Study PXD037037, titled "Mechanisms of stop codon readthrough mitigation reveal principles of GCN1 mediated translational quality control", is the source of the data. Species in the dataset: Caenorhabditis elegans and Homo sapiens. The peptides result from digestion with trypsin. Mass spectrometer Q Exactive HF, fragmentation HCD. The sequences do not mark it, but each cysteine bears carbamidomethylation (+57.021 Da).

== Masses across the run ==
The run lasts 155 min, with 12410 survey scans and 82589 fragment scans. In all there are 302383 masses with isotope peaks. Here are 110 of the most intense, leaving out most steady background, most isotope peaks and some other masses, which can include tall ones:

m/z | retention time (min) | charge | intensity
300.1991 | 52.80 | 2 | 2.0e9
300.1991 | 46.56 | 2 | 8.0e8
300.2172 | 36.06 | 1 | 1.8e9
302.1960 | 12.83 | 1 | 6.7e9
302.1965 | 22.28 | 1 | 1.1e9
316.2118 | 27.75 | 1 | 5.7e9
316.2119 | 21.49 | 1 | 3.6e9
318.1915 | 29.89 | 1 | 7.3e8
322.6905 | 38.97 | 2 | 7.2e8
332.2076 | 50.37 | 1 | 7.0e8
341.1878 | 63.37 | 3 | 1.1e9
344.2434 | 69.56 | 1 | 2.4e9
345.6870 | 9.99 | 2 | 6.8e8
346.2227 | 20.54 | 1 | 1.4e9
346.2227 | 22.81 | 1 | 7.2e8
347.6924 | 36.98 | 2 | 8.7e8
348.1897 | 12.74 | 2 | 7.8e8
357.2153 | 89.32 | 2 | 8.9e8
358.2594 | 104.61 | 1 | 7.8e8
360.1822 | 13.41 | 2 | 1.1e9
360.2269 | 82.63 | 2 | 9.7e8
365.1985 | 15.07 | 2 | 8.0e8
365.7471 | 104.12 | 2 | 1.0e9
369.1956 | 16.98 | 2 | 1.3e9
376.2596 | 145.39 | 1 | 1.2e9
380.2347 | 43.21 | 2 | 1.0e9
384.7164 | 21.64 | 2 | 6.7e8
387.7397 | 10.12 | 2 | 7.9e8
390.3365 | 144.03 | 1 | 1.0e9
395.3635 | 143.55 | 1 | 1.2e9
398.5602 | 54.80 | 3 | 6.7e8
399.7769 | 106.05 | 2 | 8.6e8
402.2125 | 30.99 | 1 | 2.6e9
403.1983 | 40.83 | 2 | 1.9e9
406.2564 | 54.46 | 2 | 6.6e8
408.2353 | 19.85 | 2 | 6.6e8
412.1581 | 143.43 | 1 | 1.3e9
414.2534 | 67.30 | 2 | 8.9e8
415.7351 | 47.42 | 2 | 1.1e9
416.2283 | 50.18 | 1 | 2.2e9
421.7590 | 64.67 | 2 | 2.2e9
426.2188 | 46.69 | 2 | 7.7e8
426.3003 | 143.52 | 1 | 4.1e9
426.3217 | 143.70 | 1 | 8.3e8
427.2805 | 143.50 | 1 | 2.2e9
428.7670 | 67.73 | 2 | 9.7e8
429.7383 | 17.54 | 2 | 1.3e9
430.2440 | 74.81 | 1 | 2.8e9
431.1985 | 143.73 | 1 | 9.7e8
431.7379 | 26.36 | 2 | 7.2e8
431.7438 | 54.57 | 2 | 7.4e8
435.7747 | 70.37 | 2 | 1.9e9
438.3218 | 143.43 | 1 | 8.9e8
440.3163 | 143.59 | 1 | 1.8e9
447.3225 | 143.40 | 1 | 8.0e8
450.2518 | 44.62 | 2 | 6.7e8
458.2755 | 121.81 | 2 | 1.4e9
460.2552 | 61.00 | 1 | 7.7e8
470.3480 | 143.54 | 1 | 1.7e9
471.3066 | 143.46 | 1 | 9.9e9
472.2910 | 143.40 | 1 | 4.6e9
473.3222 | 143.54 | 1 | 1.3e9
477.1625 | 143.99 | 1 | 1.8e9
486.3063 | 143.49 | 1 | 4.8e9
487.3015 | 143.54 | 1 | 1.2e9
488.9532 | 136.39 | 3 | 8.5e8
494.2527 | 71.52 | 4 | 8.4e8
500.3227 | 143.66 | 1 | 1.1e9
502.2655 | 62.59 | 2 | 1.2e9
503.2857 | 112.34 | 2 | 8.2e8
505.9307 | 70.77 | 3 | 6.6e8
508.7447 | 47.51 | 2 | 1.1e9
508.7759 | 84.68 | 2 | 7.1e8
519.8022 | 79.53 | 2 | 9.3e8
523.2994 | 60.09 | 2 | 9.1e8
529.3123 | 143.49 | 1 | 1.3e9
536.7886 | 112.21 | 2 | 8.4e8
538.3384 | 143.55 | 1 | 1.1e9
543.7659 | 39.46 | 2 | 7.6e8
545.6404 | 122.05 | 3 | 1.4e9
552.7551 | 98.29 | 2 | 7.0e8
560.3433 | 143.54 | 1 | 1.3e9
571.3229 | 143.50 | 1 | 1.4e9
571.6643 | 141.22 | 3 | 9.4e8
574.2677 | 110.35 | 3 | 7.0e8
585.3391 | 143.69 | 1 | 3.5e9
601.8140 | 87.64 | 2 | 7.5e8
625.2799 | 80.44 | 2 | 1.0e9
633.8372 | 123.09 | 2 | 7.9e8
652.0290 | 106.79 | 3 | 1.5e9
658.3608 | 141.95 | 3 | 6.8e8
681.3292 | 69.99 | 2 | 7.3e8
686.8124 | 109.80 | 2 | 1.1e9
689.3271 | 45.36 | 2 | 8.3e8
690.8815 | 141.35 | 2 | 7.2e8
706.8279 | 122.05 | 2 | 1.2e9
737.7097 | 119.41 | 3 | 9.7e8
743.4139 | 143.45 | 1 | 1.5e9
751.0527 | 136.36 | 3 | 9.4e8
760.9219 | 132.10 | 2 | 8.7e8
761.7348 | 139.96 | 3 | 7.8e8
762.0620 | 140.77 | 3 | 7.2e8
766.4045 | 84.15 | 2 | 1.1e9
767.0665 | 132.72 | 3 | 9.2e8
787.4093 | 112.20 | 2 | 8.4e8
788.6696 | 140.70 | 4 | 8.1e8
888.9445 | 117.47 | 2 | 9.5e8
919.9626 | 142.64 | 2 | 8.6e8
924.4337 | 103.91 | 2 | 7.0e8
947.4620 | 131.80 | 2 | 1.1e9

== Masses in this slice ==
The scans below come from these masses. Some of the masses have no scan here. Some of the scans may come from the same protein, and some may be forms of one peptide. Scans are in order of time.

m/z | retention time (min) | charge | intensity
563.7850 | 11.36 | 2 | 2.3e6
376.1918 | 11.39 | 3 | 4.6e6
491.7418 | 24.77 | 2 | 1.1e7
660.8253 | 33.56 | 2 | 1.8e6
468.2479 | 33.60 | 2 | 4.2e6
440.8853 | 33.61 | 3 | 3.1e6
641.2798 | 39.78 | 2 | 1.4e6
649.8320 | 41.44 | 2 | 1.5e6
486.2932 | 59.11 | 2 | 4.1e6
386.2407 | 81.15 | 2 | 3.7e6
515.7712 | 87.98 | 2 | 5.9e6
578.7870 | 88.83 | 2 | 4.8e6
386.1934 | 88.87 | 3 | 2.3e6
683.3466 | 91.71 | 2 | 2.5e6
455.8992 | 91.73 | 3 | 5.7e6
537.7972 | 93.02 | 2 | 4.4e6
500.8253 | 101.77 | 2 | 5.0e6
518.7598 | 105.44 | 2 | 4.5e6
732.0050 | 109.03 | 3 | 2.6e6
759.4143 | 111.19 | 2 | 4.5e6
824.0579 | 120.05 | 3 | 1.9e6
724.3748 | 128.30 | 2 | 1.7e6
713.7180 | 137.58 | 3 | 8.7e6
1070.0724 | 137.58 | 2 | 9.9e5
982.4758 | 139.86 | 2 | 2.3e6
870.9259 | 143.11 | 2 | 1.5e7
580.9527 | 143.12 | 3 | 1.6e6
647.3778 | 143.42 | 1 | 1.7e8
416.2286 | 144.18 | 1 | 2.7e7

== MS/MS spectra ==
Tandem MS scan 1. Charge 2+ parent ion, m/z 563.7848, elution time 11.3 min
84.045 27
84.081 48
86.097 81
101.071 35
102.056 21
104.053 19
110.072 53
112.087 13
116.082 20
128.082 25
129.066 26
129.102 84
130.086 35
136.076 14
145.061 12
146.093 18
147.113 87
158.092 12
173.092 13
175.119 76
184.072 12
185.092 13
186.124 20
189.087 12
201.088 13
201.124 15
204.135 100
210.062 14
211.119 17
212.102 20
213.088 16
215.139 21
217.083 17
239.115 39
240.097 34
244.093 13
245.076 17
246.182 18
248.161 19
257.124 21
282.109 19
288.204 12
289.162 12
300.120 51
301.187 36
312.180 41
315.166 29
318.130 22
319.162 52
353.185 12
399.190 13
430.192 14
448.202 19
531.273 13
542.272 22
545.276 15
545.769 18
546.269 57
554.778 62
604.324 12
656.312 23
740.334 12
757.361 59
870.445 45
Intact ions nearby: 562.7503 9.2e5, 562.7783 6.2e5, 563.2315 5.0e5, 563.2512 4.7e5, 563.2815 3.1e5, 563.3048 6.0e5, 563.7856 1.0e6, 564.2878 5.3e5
Best candidate: QQITNTEHR (prob. 0.99)
From: Dynamin-like GTPase OPA1, mitochondrial (eat-3, Q18965)
Matched peaks: {"84.045": "immonium E-H2O", "86.097": "immonium L/I", "101.071": "a1", "102.056": "immonium E", "110.072": "immonium H", "112.087": "immonium R-NH3", "158.092": "y1-NH3", "175.119": "y1", "239.115": "b2-H2O", "240.097": "b2-NH3", "257.124": "b2", "312.180": "y2", "353.185": "b3-NH3", "542.272": "y4", "554.778": "p-H2O++", "656.312": "y5", "740.334": "y6-NH3", "757.361": "y6", "870.445": "y7"}

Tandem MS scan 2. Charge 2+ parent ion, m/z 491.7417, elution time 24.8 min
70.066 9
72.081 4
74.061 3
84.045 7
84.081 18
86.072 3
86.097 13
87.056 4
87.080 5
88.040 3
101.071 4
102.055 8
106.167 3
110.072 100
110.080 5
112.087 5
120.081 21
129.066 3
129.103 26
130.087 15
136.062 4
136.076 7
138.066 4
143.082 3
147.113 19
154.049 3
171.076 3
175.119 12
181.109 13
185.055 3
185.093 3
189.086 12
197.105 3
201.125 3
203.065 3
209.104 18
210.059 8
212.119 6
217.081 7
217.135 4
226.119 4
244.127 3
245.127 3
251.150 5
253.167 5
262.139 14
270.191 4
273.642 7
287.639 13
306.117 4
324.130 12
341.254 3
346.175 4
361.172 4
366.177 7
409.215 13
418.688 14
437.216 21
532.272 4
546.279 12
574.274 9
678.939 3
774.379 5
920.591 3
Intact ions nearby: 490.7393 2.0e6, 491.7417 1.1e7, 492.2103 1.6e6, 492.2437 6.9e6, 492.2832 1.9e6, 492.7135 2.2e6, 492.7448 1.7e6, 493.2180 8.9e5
Best candidate: HADIHFDK (prob. 0.99)
From: Apyrase apy-1 (apy-1, Q19202)
Matched peaks: {"84.081": "immonium K-NH3", "86.097": "immonium L/I", "88.040": "immonium D", "110.072": "immonium H", "120.081": "immonium F", "129.103": "y1-H2O", "130.087": "y1-NH3", "147.113": "y1", "181.109": "a2", "209.104": "b2", "244.127": "y2-H2O", "251.150": "internal-IH", "262.139": "y2", "273.642": "y4++", "287.639": "b5++", "306.117": "b3-H2O", "324.130": "b3", "361.172": "b6++", "366.177": "internal-DIH", "409.215": "y3", "418.688": "b7++", "437.216": "b4", "546.279": "a5", "574.274": "b5", "774.379": "y6"}

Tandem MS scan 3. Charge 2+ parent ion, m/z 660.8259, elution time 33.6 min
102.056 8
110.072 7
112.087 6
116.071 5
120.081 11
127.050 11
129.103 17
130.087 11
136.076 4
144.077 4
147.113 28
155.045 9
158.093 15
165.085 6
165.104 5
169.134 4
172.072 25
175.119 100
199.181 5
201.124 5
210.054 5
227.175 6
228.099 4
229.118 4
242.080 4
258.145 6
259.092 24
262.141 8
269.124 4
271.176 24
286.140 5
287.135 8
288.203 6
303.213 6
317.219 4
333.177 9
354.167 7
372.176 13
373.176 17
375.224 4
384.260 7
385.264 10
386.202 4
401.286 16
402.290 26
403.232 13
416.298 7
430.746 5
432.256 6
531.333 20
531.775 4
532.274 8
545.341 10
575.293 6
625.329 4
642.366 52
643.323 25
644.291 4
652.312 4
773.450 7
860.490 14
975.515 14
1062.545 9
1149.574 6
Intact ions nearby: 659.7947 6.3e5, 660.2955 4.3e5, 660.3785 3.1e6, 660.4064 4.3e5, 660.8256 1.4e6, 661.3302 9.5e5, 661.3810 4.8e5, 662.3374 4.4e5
Best candidate: GNSSDSIDEIRK (prob. 0.99)
From: Dynamin-like GTPase OPA1, mitochondrial (eat-3, Q18965)
Matched peaks: {"102.056": "immonium E", "112.087": "immonium R-NH3", "129.103": "y1-H2O", "130.087": "y1-NH3", "144.077": "a2", "147.113": "y1", "155.045": "b2-NH3", "172.072": "b2", "242.080": "b3-NH3", "303.213": "y2", "416.298": "y3", "430.746": "y7++", "531.775": "y9++", "545.341": "y4", "575.293": "y10++", "652.312": "p-NH3++", "773.450": "y6", "860.490": "y7", "975.515": "y8", "1062.545": "y9", "1149.574": "y10"}

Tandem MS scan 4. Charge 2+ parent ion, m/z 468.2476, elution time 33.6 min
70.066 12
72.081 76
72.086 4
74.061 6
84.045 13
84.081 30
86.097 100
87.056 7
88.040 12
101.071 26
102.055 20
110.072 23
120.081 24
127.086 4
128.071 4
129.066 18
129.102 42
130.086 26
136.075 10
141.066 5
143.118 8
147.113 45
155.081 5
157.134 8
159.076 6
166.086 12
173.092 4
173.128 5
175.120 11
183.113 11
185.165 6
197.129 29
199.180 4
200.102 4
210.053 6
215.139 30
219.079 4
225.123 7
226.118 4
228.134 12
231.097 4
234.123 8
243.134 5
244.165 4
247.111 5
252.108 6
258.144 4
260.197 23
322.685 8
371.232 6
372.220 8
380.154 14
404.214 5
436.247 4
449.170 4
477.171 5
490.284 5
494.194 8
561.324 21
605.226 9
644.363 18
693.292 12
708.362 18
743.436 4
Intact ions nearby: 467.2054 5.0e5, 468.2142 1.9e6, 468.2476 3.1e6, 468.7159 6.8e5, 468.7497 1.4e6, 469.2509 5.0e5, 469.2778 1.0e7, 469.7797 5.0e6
Best candidate: GAVM(+15.99)ATEIK (prob. 0.99)
From: Eukaryotic translation initiation factor 3 subunit D (eif-3.D, P30642)
Matched peaks: {"72.081": "immonium V", "74.061": "immonium T", "84.045": "immonium E-H2O", "84.081": "immonium K-NH3", "86.097": "immonium L/I", "101.071": "a2", "102.055": "immonium E", "129.066": "b2", "129.102": "y1-H2O", "130.086": "y1-NH3", "147.113": "y1", "155.081": "internal-AT-H2O", "173.092": "internal-AT", "215.139": "internal-EI-CO", "219.079": "internal-M(+15.99)A", "225.123": "internal-EI-H2O", "228.134": "b3", "231.097": "internal-TE", "243.134": "internal-EI", "247.111": "internal-VM(+15.99)", "260.197": "y2", "371.232": "y3-H2O", "372.220": "y7-CH4SO++", "404.214": "y7++", "436.247": "p-CH4SO++", "449.170": "internal-M(+15.99)ATE", "490.284": "y4", "561.324": "y5", "644.363": "y6-CH4SO", "708.362": "y6"}

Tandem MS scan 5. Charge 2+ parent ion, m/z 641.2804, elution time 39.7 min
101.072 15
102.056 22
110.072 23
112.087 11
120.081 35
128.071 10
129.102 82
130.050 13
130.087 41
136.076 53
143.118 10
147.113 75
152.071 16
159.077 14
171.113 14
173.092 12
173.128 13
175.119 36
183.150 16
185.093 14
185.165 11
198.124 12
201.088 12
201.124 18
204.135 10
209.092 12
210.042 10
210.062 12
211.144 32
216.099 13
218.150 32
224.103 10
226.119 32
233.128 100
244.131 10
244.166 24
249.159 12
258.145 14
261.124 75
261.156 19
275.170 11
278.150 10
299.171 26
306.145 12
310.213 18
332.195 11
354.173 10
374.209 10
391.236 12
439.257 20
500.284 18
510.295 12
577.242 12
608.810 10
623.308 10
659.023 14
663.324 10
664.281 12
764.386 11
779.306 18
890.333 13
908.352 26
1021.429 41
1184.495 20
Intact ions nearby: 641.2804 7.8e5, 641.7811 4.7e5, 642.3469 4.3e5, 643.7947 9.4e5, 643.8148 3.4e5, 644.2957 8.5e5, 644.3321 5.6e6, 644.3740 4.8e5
Best candidate: PYIEDSDEDAK (prob. 0.99)
From: Ubiquitin carboxyl-terminal hydrolase (usp-4, V6CJY2)
Matched peaks: {"102.056": "immonium E", "129.102": "y1-H2O", "130.087": "y1-NH3", "136.076": "immonium Y", "147.113": "y1", "201.124": "y2-NH3", "218.150": "y2", "233.128": "a2", "261.124": "b2", "374.209": "b3", "577.242": "y5", "664.281": "y6", "779.306": "y7", "890.333": "y8-H2O", "908.352": "y8", "1021.429": "y9", "1184.495": "y10"}

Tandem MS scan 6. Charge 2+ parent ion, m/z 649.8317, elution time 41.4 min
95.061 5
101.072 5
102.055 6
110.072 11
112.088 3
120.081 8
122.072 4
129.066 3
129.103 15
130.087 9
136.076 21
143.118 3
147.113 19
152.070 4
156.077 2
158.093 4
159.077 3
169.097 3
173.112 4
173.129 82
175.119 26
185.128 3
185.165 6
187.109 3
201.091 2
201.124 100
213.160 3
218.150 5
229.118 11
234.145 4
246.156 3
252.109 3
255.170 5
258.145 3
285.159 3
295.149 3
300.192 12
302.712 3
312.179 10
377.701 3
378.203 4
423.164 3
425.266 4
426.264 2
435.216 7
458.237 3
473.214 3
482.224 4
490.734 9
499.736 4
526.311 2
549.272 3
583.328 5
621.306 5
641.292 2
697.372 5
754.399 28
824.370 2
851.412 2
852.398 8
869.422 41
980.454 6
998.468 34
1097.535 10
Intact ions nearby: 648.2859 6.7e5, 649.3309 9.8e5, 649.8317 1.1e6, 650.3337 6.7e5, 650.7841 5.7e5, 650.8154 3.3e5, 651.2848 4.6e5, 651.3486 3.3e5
Best candidate: LSVEDENHRAK picked at isotope +1 (prob. 0.99)
From: RNA-directed DNA polymerase (Q17329)
Matched peaks: {"102.055": "immonium E", "110.072": "immonium H", "112.088": "immonium R-NH3", "129.103": "y1-H2O", "130.087": "y1-NH3", "147.113": "y1", "169.097": "internal-SV-H2O", "173.129": "a2", "187.109": "internal-SV", "201.124": "b2", "218.150": "y2", "229.118": "internal-VE", "252.109": "internal-NH", "300.192": "b3", "377.701": "y6++", "378.203": "y6++ 13C", "435.216": "y7++", "490.734": "y8-H2O++", "499.736": "y8++", "549.272": "y9++", "754.399": "y6", "851.412": "y7-H2O", "852.398": "y7-NH3", "869.422": "y7", "980.454": "y8-H2O", "998.468": "y8", "1097.535": "y9"}

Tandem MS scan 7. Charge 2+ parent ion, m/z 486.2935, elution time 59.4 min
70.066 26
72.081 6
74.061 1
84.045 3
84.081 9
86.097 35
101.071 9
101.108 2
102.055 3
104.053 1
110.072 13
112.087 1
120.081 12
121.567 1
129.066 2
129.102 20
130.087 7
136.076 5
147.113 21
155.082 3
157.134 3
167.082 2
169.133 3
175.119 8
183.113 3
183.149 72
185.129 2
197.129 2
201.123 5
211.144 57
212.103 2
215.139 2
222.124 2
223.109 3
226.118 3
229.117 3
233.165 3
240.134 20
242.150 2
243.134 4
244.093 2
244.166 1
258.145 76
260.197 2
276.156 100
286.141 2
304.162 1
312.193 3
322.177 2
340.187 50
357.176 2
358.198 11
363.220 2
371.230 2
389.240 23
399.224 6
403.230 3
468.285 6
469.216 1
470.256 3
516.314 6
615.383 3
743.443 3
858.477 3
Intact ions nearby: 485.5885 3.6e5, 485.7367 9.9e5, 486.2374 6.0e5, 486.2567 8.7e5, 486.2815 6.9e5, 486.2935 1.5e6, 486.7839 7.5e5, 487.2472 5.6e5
Best candidate: no reliable match

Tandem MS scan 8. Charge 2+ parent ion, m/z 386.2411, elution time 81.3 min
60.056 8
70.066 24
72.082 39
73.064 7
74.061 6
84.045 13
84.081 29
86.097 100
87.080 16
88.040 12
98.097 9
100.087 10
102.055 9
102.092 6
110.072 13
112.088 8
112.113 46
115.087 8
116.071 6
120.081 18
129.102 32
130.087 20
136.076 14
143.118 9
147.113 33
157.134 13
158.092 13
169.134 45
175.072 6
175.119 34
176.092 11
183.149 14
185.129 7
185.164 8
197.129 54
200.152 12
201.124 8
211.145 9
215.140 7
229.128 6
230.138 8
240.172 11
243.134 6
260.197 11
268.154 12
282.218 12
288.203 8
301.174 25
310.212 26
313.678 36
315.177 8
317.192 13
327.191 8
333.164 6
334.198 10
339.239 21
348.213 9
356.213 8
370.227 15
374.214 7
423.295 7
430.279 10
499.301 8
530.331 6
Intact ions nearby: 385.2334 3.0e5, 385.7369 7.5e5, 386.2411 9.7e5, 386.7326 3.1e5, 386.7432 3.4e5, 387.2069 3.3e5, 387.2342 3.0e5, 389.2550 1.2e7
Best candidate: VLEIAAR (prob. 0.30)
From: E3 ubiquitin-protein ligase listerin (Y54E10A.11, Q65XX2), if the peptide is right
Matched peaks: {"72.082": "immonium V", "84.045": "immonium E-H2O", "86.097": "immonium L/I", "102.055": "immonium E", "112.088": "immonium R-NH3", "158.092": "y1-NH3", "175.119": "y1", "185.164": "a2", "229.128": "y2-NH3", "317.192": "y3", "430.279": "y4"}

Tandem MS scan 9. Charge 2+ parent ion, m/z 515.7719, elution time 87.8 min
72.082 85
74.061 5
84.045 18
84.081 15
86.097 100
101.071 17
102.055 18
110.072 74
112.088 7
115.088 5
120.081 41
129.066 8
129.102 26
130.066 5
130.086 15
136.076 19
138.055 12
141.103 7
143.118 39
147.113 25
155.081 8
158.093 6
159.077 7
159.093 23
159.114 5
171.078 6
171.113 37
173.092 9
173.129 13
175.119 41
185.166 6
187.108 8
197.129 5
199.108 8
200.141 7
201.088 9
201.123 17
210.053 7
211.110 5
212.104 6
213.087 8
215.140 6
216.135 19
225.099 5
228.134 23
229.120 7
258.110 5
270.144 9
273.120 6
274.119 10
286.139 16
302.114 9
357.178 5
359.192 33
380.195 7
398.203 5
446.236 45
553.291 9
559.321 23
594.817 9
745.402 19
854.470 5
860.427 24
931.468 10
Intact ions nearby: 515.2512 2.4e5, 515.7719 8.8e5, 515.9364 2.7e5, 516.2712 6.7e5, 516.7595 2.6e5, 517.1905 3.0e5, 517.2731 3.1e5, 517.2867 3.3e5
Best candidate: VADWIGVDR (prob. 0.99)
From: Eukaryotic translation initiation factor 3 subunit D (eif-3.D, P30642)
Matched peaks: {"72.082": "immonium V", "86.097": "immonium L/I", "112.088": "immonium R-NH3", "143.118": "a2", "158.093": "y1-NH3", "159.093": "immonium W", "171.113": "b2", "175.119": "y1", "273.120": "y2-NH3", "274.119": "internal-DW-CO", "286.139": "b3", "302.114": "internal-DW", "446.236": "y4", "559.321": "y5", "745.402": "y6", "860.427": "y7", "931.468": "y8"}

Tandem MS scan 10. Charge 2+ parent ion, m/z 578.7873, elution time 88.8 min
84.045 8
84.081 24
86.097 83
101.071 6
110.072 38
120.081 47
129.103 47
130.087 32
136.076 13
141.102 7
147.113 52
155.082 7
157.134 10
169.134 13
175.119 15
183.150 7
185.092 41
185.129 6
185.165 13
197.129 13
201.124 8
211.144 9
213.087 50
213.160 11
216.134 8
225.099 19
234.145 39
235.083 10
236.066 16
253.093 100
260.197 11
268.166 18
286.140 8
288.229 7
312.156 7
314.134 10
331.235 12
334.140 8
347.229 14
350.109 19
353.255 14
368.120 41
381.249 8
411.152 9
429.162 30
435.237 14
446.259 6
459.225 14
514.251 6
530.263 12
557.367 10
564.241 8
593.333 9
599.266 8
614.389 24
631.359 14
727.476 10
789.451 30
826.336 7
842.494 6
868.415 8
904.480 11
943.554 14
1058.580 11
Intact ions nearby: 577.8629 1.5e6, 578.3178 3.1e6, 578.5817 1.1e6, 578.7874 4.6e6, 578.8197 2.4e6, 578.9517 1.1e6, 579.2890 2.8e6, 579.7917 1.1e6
Best candidate: DHDPVFDALK (prob. 0.99)
From: Dynamin-like GTPase OPA1, mitochondrial (eat-3, Q18965)
Matched peaks: {"84.081": "immonium K-NH3", "86.097": "immonium L/I", "110.072": "immonium H", "120.081": "immonium F", "129.103": "y1-H2O", "130.087": "y1-NH3", "147.113": "y1", "157.134": "internal-AL-CO", "169.134": "internal-PV-CO", "185.092": "internal-DP-CO", "185.129": "internal-AL", "197.129": "internal-PV", "213.087": "internal-DP", "225.099": "a2", "235.083": "b2-H2O", "253.093": "b2", "260.197": "y2", "312.156": "internal-DPV", "331.235": "y3", "334.140": "internal-FDA", "350.109": "b3-H2O", "368.120": "b3", "446.259": "y4", "459.225": "internal-DPVF", "530.263": "internal-PVFDA", "564.241": "b5", "593.333": "y5", "789.451": "y7", "826.336": "b7", "904.480": "y8"}

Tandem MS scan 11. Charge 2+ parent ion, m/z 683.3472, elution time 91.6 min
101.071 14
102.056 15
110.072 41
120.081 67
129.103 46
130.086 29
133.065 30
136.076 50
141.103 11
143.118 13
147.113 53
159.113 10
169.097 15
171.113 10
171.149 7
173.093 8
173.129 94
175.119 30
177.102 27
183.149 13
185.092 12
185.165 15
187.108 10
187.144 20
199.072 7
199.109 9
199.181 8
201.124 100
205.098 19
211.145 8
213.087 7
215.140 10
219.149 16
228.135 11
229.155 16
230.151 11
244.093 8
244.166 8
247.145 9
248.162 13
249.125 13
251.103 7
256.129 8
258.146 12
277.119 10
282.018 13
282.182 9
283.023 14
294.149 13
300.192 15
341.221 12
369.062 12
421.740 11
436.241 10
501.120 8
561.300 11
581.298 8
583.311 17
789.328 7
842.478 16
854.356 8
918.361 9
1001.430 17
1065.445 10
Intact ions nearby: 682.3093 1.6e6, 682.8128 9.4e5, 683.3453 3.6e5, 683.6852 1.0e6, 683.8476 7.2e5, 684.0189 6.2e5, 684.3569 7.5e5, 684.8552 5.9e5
Best candidate: GFLNDHVFSTTK (prob. 0.90)
From: Ubiquitin carboxyl-terminal hydrolase (usp-4, V6CJY2)
Matched peaks: {"110.072": "immonium H", "120.081": "immonium F", "129.103": "y1-H2O", "130.086": "y1-NH3", "147.113": "y1", "177.102": "a2", "205.098": "b2", "230.151": "y2-H2O", "248.162": "y2", "436.241": "y4", "581.298": "y10++", "583.311": "y5"}

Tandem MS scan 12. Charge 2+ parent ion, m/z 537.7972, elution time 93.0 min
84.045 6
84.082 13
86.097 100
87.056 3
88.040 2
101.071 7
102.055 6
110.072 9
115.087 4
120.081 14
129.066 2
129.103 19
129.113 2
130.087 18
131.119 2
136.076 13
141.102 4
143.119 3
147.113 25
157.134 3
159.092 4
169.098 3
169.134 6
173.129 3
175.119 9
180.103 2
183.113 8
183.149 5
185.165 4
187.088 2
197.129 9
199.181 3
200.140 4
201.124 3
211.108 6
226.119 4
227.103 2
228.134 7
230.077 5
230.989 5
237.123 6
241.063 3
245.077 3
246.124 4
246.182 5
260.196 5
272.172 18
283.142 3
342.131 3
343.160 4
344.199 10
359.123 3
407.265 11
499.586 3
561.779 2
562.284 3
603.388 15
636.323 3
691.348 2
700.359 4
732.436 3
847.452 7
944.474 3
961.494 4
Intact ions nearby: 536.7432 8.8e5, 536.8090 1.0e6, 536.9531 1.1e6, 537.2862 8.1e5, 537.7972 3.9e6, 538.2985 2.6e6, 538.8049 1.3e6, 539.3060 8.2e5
Best candidate: INDEPVFLK (prob. 0.99)
From: Probable beta-mannosidase (C33G3.4, Q93324)
Matched peaks: {"84.045": "immonium E-H2O", "84.082": "immonium K-NH3", "86.097": "immonium L/I", "87.056": "immonium N", "88.040": "immonium D", "102.055": "immonium E", "120.081": "immonium F", "129.103": "y1-H2O", "130.087": "y1-NH3", "147.113": "y1", "169.134": "internal-PV-CO", "197.129": "internal-PV", "200.140": "a2", "211.108": "b2-NH3", "227.103": "internal-EP", "228.134": "b2", "230.077": "internal-ND", "245.077": "internal-DE", "260.196": "y2", "342.131": "internal-DEP", "343.160": "b3", "344.199": "internal-PVF", "407.265": "y3", "603.388": "y5", "732.436": "y6", "847.452": "y7", "944.474": "y8-NH3", "961.494": "y8"}

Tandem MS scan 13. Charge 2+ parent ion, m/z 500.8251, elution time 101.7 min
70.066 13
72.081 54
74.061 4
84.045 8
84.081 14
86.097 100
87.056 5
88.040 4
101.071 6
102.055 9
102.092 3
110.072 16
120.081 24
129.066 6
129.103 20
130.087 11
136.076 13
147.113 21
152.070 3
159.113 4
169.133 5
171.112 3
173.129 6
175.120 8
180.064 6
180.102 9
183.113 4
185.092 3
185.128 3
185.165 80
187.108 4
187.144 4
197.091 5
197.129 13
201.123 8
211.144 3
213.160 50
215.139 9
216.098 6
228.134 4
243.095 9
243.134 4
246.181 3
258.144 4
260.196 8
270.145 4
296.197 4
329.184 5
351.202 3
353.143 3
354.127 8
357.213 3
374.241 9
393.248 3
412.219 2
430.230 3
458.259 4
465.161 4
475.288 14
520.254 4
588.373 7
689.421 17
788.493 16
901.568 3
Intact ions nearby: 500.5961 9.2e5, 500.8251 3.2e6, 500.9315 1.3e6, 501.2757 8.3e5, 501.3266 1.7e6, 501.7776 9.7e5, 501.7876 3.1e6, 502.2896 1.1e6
Best candidate: VLVTITNLK (prob. 0.99)
From: LIN-24 (Twenty-four) Like (lntl-1, H2KYP1)
Matched peaks: {"72.081": "immonium V", "74.061": "immonium T", "84.081": "immonium K-NH3", "86.097": "immonium L/I", "87.056": "immonium N", "129.103": "y1-H2O", "130.087": "y1-NH3", "147.113": "y1", "173.129": "internal-VT-CO", "183.113": "internal-VT-H2O", "185.165": "a2", "187.144": "internal-TI-CO", "197.129": "internal-TI-H2O", "201.123": "internal-VT", "213.160": "b2", "215.139": "internal-TI", "216.098": "internal-TN", "228.134": "internal-NL", "260.196": "y2", "329.184": "internal-ITN", "357.213": "y3-NH3", "374.241": "y3", "430.230": "internal-TITN", "458.259": "y4-NH3", "475.288": "y4", "588.373": "y5", "689.421": "y6", "788.493": "y7", "901.568": "y8"}

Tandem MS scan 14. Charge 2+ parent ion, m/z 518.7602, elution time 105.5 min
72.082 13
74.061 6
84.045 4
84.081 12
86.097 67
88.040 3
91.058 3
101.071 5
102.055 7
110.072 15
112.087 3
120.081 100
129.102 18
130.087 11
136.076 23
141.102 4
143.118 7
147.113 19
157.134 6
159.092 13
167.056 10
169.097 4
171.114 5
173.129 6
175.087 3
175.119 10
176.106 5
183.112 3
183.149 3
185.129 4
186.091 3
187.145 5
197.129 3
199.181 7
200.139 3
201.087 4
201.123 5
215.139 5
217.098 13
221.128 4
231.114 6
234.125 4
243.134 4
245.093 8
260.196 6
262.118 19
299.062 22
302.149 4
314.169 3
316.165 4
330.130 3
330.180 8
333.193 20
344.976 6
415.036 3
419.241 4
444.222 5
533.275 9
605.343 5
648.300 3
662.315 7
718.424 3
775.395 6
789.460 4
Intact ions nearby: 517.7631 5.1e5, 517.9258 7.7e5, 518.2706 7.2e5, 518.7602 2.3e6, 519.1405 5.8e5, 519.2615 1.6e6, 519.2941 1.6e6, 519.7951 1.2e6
Best candidate: FNLEAEWK (prob. 0.99)
From: Dynamin-like GTPase OPA1, mitochondrial (eat-3, Q18965)
Matched peaks: {"84.045": "immonium E-H2O", "84.081": "immonium K-NH3", "86.097": "immonium L/I", "102.055": "immonium E", "120.081": "immonium F", "129.102": "y1-H2O", "130.087": "y1-NH3", "147.113": "y1", "159.092": "immonium W", "201.087": "internal-EA", "215.139": "internal-LE-CO", "234.125": "a2", "243.134": "internal-LE", "245.093": "b2-NH3", "262.118": "b2", "314.169": "internal-LEA", "316.165": "y2-NH3", "330.130": "internal-EAE", "333.193": "y2", "444.222": "y3-H2O", "533.275": "y4", "662.315": "y5", "775.395": "y6"}

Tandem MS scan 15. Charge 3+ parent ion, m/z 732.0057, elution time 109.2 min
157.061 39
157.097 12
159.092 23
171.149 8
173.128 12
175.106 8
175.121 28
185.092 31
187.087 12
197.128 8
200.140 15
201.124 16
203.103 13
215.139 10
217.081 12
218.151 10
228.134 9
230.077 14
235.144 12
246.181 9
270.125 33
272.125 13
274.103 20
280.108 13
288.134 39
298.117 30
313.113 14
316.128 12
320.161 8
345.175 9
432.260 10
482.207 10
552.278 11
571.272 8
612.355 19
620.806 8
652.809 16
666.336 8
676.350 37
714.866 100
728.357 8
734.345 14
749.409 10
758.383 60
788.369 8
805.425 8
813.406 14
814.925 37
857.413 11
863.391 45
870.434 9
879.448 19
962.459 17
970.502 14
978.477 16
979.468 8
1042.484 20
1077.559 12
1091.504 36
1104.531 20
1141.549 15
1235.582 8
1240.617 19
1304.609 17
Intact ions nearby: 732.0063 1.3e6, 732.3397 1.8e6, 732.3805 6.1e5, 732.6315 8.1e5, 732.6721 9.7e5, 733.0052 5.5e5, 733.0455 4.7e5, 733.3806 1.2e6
Best candidate: EWTTTDGVYVNDHPM(+15.99)WVK (prob. 0.99)
From: Apyrase apy-1 (apy-1, Q19202)
Matched peaks: {"159.092": "immonium W", "246.181": "y2", "272.125": "internal-DGV", "274.103": "internal-TDG", "288.134": "a2", "298.117": "b2-H2O", "316.128": "b2", "320.161": "internal-GVY", "432.260": "y3", "571.272": "y9++", "620.806": "y10-CH4SO++", "652.809": "y10++", "676.350": "y5", "749.409": "y6-CH4SO", "788.369": "y13++", "813.406": "y6", "978.477": "y8-CH4SO", "1042.484": "y8", "1141.549": "y9", "1240.617": "y10-CH4SO", "1304.609": "y10"}

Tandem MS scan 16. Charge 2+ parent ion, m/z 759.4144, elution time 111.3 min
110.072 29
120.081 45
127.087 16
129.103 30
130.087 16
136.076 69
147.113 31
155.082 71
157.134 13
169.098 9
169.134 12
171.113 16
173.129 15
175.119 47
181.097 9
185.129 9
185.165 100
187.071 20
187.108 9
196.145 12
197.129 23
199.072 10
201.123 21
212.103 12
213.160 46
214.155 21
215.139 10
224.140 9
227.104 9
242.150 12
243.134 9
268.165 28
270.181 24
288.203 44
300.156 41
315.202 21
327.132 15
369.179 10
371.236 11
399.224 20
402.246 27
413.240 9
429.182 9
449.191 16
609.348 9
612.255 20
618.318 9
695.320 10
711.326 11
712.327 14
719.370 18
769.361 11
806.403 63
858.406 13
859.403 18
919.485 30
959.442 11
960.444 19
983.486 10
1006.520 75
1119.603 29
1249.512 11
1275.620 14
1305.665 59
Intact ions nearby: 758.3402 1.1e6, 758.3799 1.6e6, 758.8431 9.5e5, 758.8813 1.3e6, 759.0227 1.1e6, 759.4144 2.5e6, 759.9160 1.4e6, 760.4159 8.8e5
Best candidate: VIGELSLSTTDNIR (prob. 0.99)
From: Ubiquitin carboxyl-terminal hydrolase (usp-4, V6CJY2)
Matched peaks: {"175.119": "y1", "185.165": "a2", "213.160": "b2", "270.181": "b3", "288.203": "y2", "300.156": "internal-IGE", "399.224": "b4", "402.246": "y3", "413.240": "internal-IGEL", "618.318": "y5", "719.370": "y6", "806.403": "y7", "919.485": "y8", "1006.520": "y9", "1119.603": "y10", "1305.665": "y12"}

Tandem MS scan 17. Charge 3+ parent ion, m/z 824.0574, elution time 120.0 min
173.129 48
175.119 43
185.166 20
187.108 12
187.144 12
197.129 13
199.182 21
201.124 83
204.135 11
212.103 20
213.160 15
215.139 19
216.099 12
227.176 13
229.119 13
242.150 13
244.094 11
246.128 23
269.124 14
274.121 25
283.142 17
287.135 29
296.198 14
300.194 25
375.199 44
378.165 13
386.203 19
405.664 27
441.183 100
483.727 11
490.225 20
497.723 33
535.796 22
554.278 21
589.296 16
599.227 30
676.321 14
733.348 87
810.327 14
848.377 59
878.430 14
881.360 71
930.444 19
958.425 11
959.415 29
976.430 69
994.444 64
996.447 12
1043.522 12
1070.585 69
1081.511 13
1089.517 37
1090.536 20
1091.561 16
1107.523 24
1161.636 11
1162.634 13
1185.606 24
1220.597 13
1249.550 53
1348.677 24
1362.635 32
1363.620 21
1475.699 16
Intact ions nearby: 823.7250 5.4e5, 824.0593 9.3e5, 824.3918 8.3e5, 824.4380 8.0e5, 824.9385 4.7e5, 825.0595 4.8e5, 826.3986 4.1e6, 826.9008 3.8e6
Best candidate: AHM(+15.99)ENPNAIILCIQDGSVDAER picked at isotope +1 (prob. 0.95)
From: Dynamin-like GTPase OPA1, mitochondrial (eat-3, Q18965)
Matched peaks: {"175.119": "y1", "187.108": "internal-SV", "199.182": "internal-II-CO", "212.103": "internal-NP", "216.099": "internal-EN-CO", "227.176": "internal-II", "242.150": "internal-IQ", "244.094": "internal-EN", "246.128": "internal-LC-CO", "274.121": "internal-LC", "283.142": "internal-PNA", "287.135": "y2-NH3", "375.199": "y3", "405.664": "b7++", "441.183": "b8++", "490.225": "y4", "497.723": "b9++", "589.296": "y5", "599.227": "b5", "676.321": "y6", "733.348": "y7", "810.327": "b7", "848.377": "y8", "878.430": "y16-H2O++", "881.360": "b8", "930.444": "b9-CH4SO", "958.425": "y9-H2O", "959.415": "y9-NH3", "976.430": "y9", "994.444": "b9", "1043.522": "b10-CH4SO", "1089.517": "y10", "1107.523": "b10", "1220.597": "b11", "1249.550": "y11", "1362.635": "y12", "1363.620": "b12-NH3"}

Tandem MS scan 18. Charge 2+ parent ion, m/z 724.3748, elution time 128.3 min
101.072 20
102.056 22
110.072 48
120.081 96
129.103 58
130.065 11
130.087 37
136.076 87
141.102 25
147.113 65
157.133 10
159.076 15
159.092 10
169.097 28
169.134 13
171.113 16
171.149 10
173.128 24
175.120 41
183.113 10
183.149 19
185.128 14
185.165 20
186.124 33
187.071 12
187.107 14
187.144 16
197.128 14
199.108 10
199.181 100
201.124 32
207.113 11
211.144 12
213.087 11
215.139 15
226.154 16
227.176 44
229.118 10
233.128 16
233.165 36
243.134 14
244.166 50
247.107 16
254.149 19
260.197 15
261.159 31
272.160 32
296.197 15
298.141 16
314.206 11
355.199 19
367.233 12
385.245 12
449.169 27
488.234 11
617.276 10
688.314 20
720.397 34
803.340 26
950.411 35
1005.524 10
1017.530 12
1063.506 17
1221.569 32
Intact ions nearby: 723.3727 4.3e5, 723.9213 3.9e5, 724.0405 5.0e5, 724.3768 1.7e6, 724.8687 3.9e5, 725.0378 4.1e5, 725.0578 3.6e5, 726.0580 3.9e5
Best candidate: LLSALFDAEDEPK (prob. 0.99)
From: E3 ubiquitin-protein ligase listerin (Y54E10A.11, Q65XX2)
Matched peaks: {"102.056": "immonium E", "120.081": "immonium F", "129.103": "y1-H2O", "130.087": "y1-NH3", "147.113": "y1", "199.181": "a2", "226.154": "y2-H2O", "227.176": "b2", "244.166": "y2", "254.149": "internal-LSA-H2O", "272.160": "internal-LSA", "296.197": "b3-H2O", "314.206": "b3", "355.199": "y3-H2O", "367.233": "b4-H2O", "385.245": "b4", "488.234": "y4", "617.276": "y5", "688.314": "y6", "803.340": "y7", "950.411": "y8", "1063.506": "y9", "1221.569": "y11"}

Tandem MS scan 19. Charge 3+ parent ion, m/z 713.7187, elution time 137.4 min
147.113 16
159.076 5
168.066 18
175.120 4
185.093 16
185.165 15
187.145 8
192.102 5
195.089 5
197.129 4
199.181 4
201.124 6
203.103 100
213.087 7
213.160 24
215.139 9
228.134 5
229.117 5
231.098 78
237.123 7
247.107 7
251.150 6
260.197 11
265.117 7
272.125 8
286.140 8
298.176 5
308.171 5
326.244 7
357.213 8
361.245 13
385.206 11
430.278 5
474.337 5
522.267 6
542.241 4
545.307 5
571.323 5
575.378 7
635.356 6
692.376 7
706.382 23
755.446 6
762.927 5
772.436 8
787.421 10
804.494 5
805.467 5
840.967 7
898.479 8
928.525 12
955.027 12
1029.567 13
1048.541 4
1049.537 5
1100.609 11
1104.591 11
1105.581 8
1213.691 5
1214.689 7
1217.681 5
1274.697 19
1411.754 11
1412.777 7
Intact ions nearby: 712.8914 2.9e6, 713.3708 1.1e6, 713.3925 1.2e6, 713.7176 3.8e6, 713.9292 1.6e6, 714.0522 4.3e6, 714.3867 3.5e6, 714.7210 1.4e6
Best candidate: TELDGVIHGLGNETQTLTIK (prob. 0.99)
From: Eukaryotic translation initiation factor 3 subunit D (eif-3.D, P30642)
Matched peaks: {"147.113": "y1", "185.165": "internal-VI-CO", "187.145": "internal-TL-CO", "195.089": "internal-HG", "197.129": "internal-TL-H2O", "201.124": "internal-LD-CO", "203.103": "a2", "213.087": "b2-H2O", "213.160": "internal-VI", "215.139": "internal-TL", "228.134": "internal-GLG", "229.117": "internal-LD", "231.098": "b2", "251.150": "internal-IH", "260.197": "y2", "272.125": "internal-DGV", "286.140": "internal-LDG", "308.171": "internal-IHG", "361.245": "y3", "385.206": "internal-LDGV", "575.378": "y5", "706.382": "y13++", "762.927": "y14++", "804.494": "y7", "840.967": "y16++", "898.479": "y17++", "955.027": "y18++", "1029.567": "y9-H2O", "1104.591": "y10", "1217.681": "y11", "1274.697": "y12", "1411.754": "y13"}

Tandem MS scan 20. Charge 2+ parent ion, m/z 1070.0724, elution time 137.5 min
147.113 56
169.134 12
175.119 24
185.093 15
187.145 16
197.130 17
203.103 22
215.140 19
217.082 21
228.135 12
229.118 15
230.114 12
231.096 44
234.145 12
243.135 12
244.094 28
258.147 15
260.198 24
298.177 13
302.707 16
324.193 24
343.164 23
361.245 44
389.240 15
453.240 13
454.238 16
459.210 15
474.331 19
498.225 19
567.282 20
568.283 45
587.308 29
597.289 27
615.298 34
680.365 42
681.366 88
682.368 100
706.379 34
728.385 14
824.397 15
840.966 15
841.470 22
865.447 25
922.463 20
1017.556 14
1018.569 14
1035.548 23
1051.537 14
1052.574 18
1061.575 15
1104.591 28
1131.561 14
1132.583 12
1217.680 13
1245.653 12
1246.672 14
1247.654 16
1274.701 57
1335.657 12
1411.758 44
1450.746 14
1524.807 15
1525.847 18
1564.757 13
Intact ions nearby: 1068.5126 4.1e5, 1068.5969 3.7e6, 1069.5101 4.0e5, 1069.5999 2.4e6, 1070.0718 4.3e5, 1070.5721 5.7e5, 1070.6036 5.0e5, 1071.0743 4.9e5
The same neutral mass as scan 19, in a different charge state and at about the same time. Shared peaks include that scan's y2, y3, y10, y11, y12, y13, y13++ and y16++.
Best candidate: TELDGVIHGLGNETQTLTIK (prob. 0.99)
From: Eukaryotic translation initiation factor 3 subunit D (eif-3.D, P30642)
Matched peaks: {"147.113": "y1", "187.145": "internal-TL-CO", "197.130": "internal-TL-H2O", "203.103": "a2", "215.140": "internal-TL", "228.135": "internal-GLG", "229.118": "internal-LD", "230.114": "internal-TQ", "231.096": "b2", "243.135": "internal-EL", "244.094": "internal-NE", "260.198": "y2", "361.245": "y3", "459.210": "b4", "474.331": "y4", "498.225": "b5-H2O", "587.308": "a6", "597.289": "b6-H2O", "615.298": "b6", "706.379": "y13++", "728.385": "b7", "824.397": "b16-H2O++", "840.966": "y16++", "841.470": "y16++ 13C", "865.447": "b8", "922.463": "b9", "1035.548": "b10", "1104.591": "y10", "1217.680": "y11", "1274.701": "y12", "1335.657": "b13", "1411.758": "y13", "1564.757": "b15"}

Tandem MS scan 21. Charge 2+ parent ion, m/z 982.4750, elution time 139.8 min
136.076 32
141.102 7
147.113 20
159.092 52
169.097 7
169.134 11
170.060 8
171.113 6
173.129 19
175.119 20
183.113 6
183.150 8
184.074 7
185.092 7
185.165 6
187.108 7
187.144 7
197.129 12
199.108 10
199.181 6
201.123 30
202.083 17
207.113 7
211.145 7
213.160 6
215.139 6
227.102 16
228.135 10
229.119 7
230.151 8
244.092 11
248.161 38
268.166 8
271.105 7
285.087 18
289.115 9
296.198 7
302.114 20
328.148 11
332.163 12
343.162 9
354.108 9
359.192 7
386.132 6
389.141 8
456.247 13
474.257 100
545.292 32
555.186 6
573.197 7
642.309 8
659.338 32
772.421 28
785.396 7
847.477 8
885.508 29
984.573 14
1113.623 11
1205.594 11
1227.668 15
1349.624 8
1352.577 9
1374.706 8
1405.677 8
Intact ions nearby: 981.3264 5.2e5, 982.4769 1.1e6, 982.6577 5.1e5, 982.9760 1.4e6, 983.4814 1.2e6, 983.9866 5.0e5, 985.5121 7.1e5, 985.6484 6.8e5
Best candidate: WDSNSFNEVLLNAPETK (prob. 0.99)
From: Fucose-specific lectin (CELE_F52E4.5, Q20675)
Matched peaks: {"141.102": "internal-AP-CO", "147.113": "y1", "159.092": "immonium W", "169.097": "internal-AP", "184.074": "internal-SN-H2O", "185.165": "internal-VL-CO", "199.108": "internal-PE-CO", "201.123": "internal-EV-CO", "202.083": "internal-SN", "213.160": "internal-VL", "227.102": "internal-PE", "228.135": "internal-LN", "229.119": "internal-EV", "230.151": "y2-H2O", "244.092": "internal-NE", "248.161": "y2", "271.105": "internal-SNS-H2O", "289.115": "internal-SNS", "302.114": "b2", "328.148": "internal-PET", "343.162": "internal-NEV", "359.192": "y3-H2O", "389.141": "b3", "456.247": "y4-H2O", "474.257": "y4", "545.292": "y5", "573.197": "b5-NH3", "642.309": "y6-NH3", "659.338": "y6", "772.421": "y7", "885.508": "y8", "984.573": "y9", "1113.623": "y10", "1227.668": "y11"}

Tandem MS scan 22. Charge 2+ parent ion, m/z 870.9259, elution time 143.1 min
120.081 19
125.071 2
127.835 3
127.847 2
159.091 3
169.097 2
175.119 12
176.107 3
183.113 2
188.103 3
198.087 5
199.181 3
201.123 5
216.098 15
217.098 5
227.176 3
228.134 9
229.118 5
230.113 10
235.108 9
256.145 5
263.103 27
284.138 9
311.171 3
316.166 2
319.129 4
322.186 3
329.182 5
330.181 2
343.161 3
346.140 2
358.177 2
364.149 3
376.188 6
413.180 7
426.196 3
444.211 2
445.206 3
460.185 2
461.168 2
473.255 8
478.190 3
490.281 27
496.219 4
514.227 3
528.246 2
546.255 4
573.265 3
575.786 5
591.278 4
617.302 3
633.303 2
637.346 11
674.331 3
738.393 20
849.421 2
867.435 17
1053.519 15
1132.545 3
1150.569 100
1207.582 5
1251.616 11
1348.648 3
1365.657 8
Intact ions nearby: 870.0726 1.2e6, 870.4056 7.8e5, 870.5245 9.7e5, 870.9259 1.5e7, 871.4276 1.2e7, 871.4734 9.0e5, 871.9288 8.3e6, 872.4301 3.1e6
Best candidate: FDLNTPWETFPAFR (prob. 0.99)
From: NADH dehydrogenase [ubiquinone] iron-sulfur protein 3, mitochondrial (nuo-2, Q86NC2)
Matched peaks: {"120.081": "immonium F", "159.091": "immonium W", "169.097": "internal-PA", "175.119": "y1", "188.103": "internal-NT-CO", "198.087": "internal-NT-H2O", "201.123": "internal-DL-CO", "216.098": "internal-NT", "228.134": "internal-LN", "229.118": "internal-DL", "235.108": "a2", "256.145": "internal-PW-CO", "263.103": "b2", "284.138": "internal-PW", "311.171": "internal-LNT-H2O", "316.166": "internal-FPA", "322.186": "y2", "329.182": "internal-LNT", "343.161": "internal-DLN", "358.177": "b3-H2O", "376.188": "b3", "413.180": "internal-PWE", "444.211": "internal-DLNT", "473.255": "y4-NH3", "490.281": "y4", "514.227": "internal-TPWE", "573.265": "b5-H2O", "575.786": "y9++", "591.278": "b5", "617.302": "y10-H2O++", "637.346": "y5", "674.331": "y11-H2O++", "738.393": "y6", "849.421": "y7-H2O", "867.435": "y7", "1053.519": "y8", "1132.545": "y9-H2O", "1150.569": "y9", "1251.616": "y10", "1365.657": "y11"}

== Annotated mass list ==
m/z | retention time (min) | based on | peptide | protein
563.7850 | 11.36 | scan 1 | QQITNTEHR | eat-3
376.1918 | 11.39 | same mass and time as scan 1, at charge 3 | QQITNTEHR | eat-3
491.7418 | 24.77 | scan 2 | HADIHFDK | apy-1
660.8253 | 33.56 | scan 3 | GNSSDSIDEIRK | eat-3
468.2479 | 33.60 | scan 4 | GAVM(+15.99)ATEIK | eif-3.D
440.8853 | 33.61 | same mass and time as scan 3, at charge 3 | GNSSDSIDEIRK | eat-3
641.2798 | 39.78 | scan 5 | PYIEDSDEDAK | usp-4
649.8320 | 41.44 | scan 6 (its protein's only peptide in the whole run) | LSVEDENHRAK picked at isotope +1 | RNA-directed DNA polymerase (Q17329) (rests on one peptide)
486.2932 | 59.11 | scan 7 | unassigned | -
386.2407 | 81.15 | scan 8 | VLEIAAR (only a guess) | Y54E10A.11, if the peptide is right
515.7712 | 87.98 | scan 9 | VADWIGVDR | eif-3.D
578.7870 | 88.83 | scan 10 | DHDPVFDALK | eat-3
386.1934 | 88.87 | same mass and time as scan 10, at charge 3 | DHDPVFDALK | eat-3
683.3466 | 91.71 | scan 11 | GFLNDHVFSTTK | usp-4
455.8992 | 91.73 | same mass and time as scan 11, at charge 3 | GFLNDHVFSTTK | usp-4
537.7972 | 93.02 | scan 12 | INDEPVFLK | C33G3.4
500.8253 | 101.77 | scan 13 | VLVTITNLK | lntl-1
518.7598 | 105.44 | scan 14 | FNLEAEWK | eat-3
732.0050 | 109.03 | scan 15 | EWTTTDGVYVNDHPM(+15.99)WVK | apy-1
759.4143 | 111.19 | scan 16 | VIGELSLSTTDNIR | usp-4
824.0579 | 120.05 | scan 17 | AHM(+15.99)ENPNAIILCIQDGSVDAER picked at isotope +1 | eat-3
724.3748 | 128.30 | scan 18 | LLSALFDAEDEPK | Y54E10A.11
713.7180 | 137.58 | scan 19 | TELDGVIHGLGNETQTLTIK | eif-3.D
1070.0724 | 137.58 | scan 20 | TELDGVIHGLGNETQTLTIK | eif-3.D
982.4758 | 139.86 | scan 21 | WDSNSFNEVLLNAPETK | Fucose-specific lectin (Q20675)
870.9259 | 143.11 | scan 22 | FDLNTPWETFPAFR | nuo-2
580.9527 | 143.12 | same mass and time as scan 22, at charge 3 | FDLNTPWETFPAFR | nuo-2
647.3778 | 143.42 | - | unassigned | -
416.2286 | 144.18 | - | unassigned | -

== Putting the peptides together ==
- Scans 1, 3, 10, 14 and 17: 5 peptides of Dynamin-like GTPase OPA1, mitochondrial (eat-3, Q18965). These scans cover residues 423-444, 505-516, 571-578, 693-702 and 899-907 of its 964 residues.
- Scans 2 and 15: 2 peptides of Apyrase apy-1 (apy-1, Q19202). These scans cover residues 92-99 and 183-200 of its 355 residues.
- Scans 4, 9, 19 and 20: 3 peptides of Eukaryotic translation initiation factor 3 subunit D (eif-3.D, P30642). These scans cover residues 45-53, 402-421 and 445-453 of its 570 residues.
- Scans 5, 11 and 16: 3 peptides of Ubiquitin carboxyl-terminal hydrolase (usp-4, V6CJY2). These scans cover residues 176-189, 469-479 and 662-673 of its 980 residues.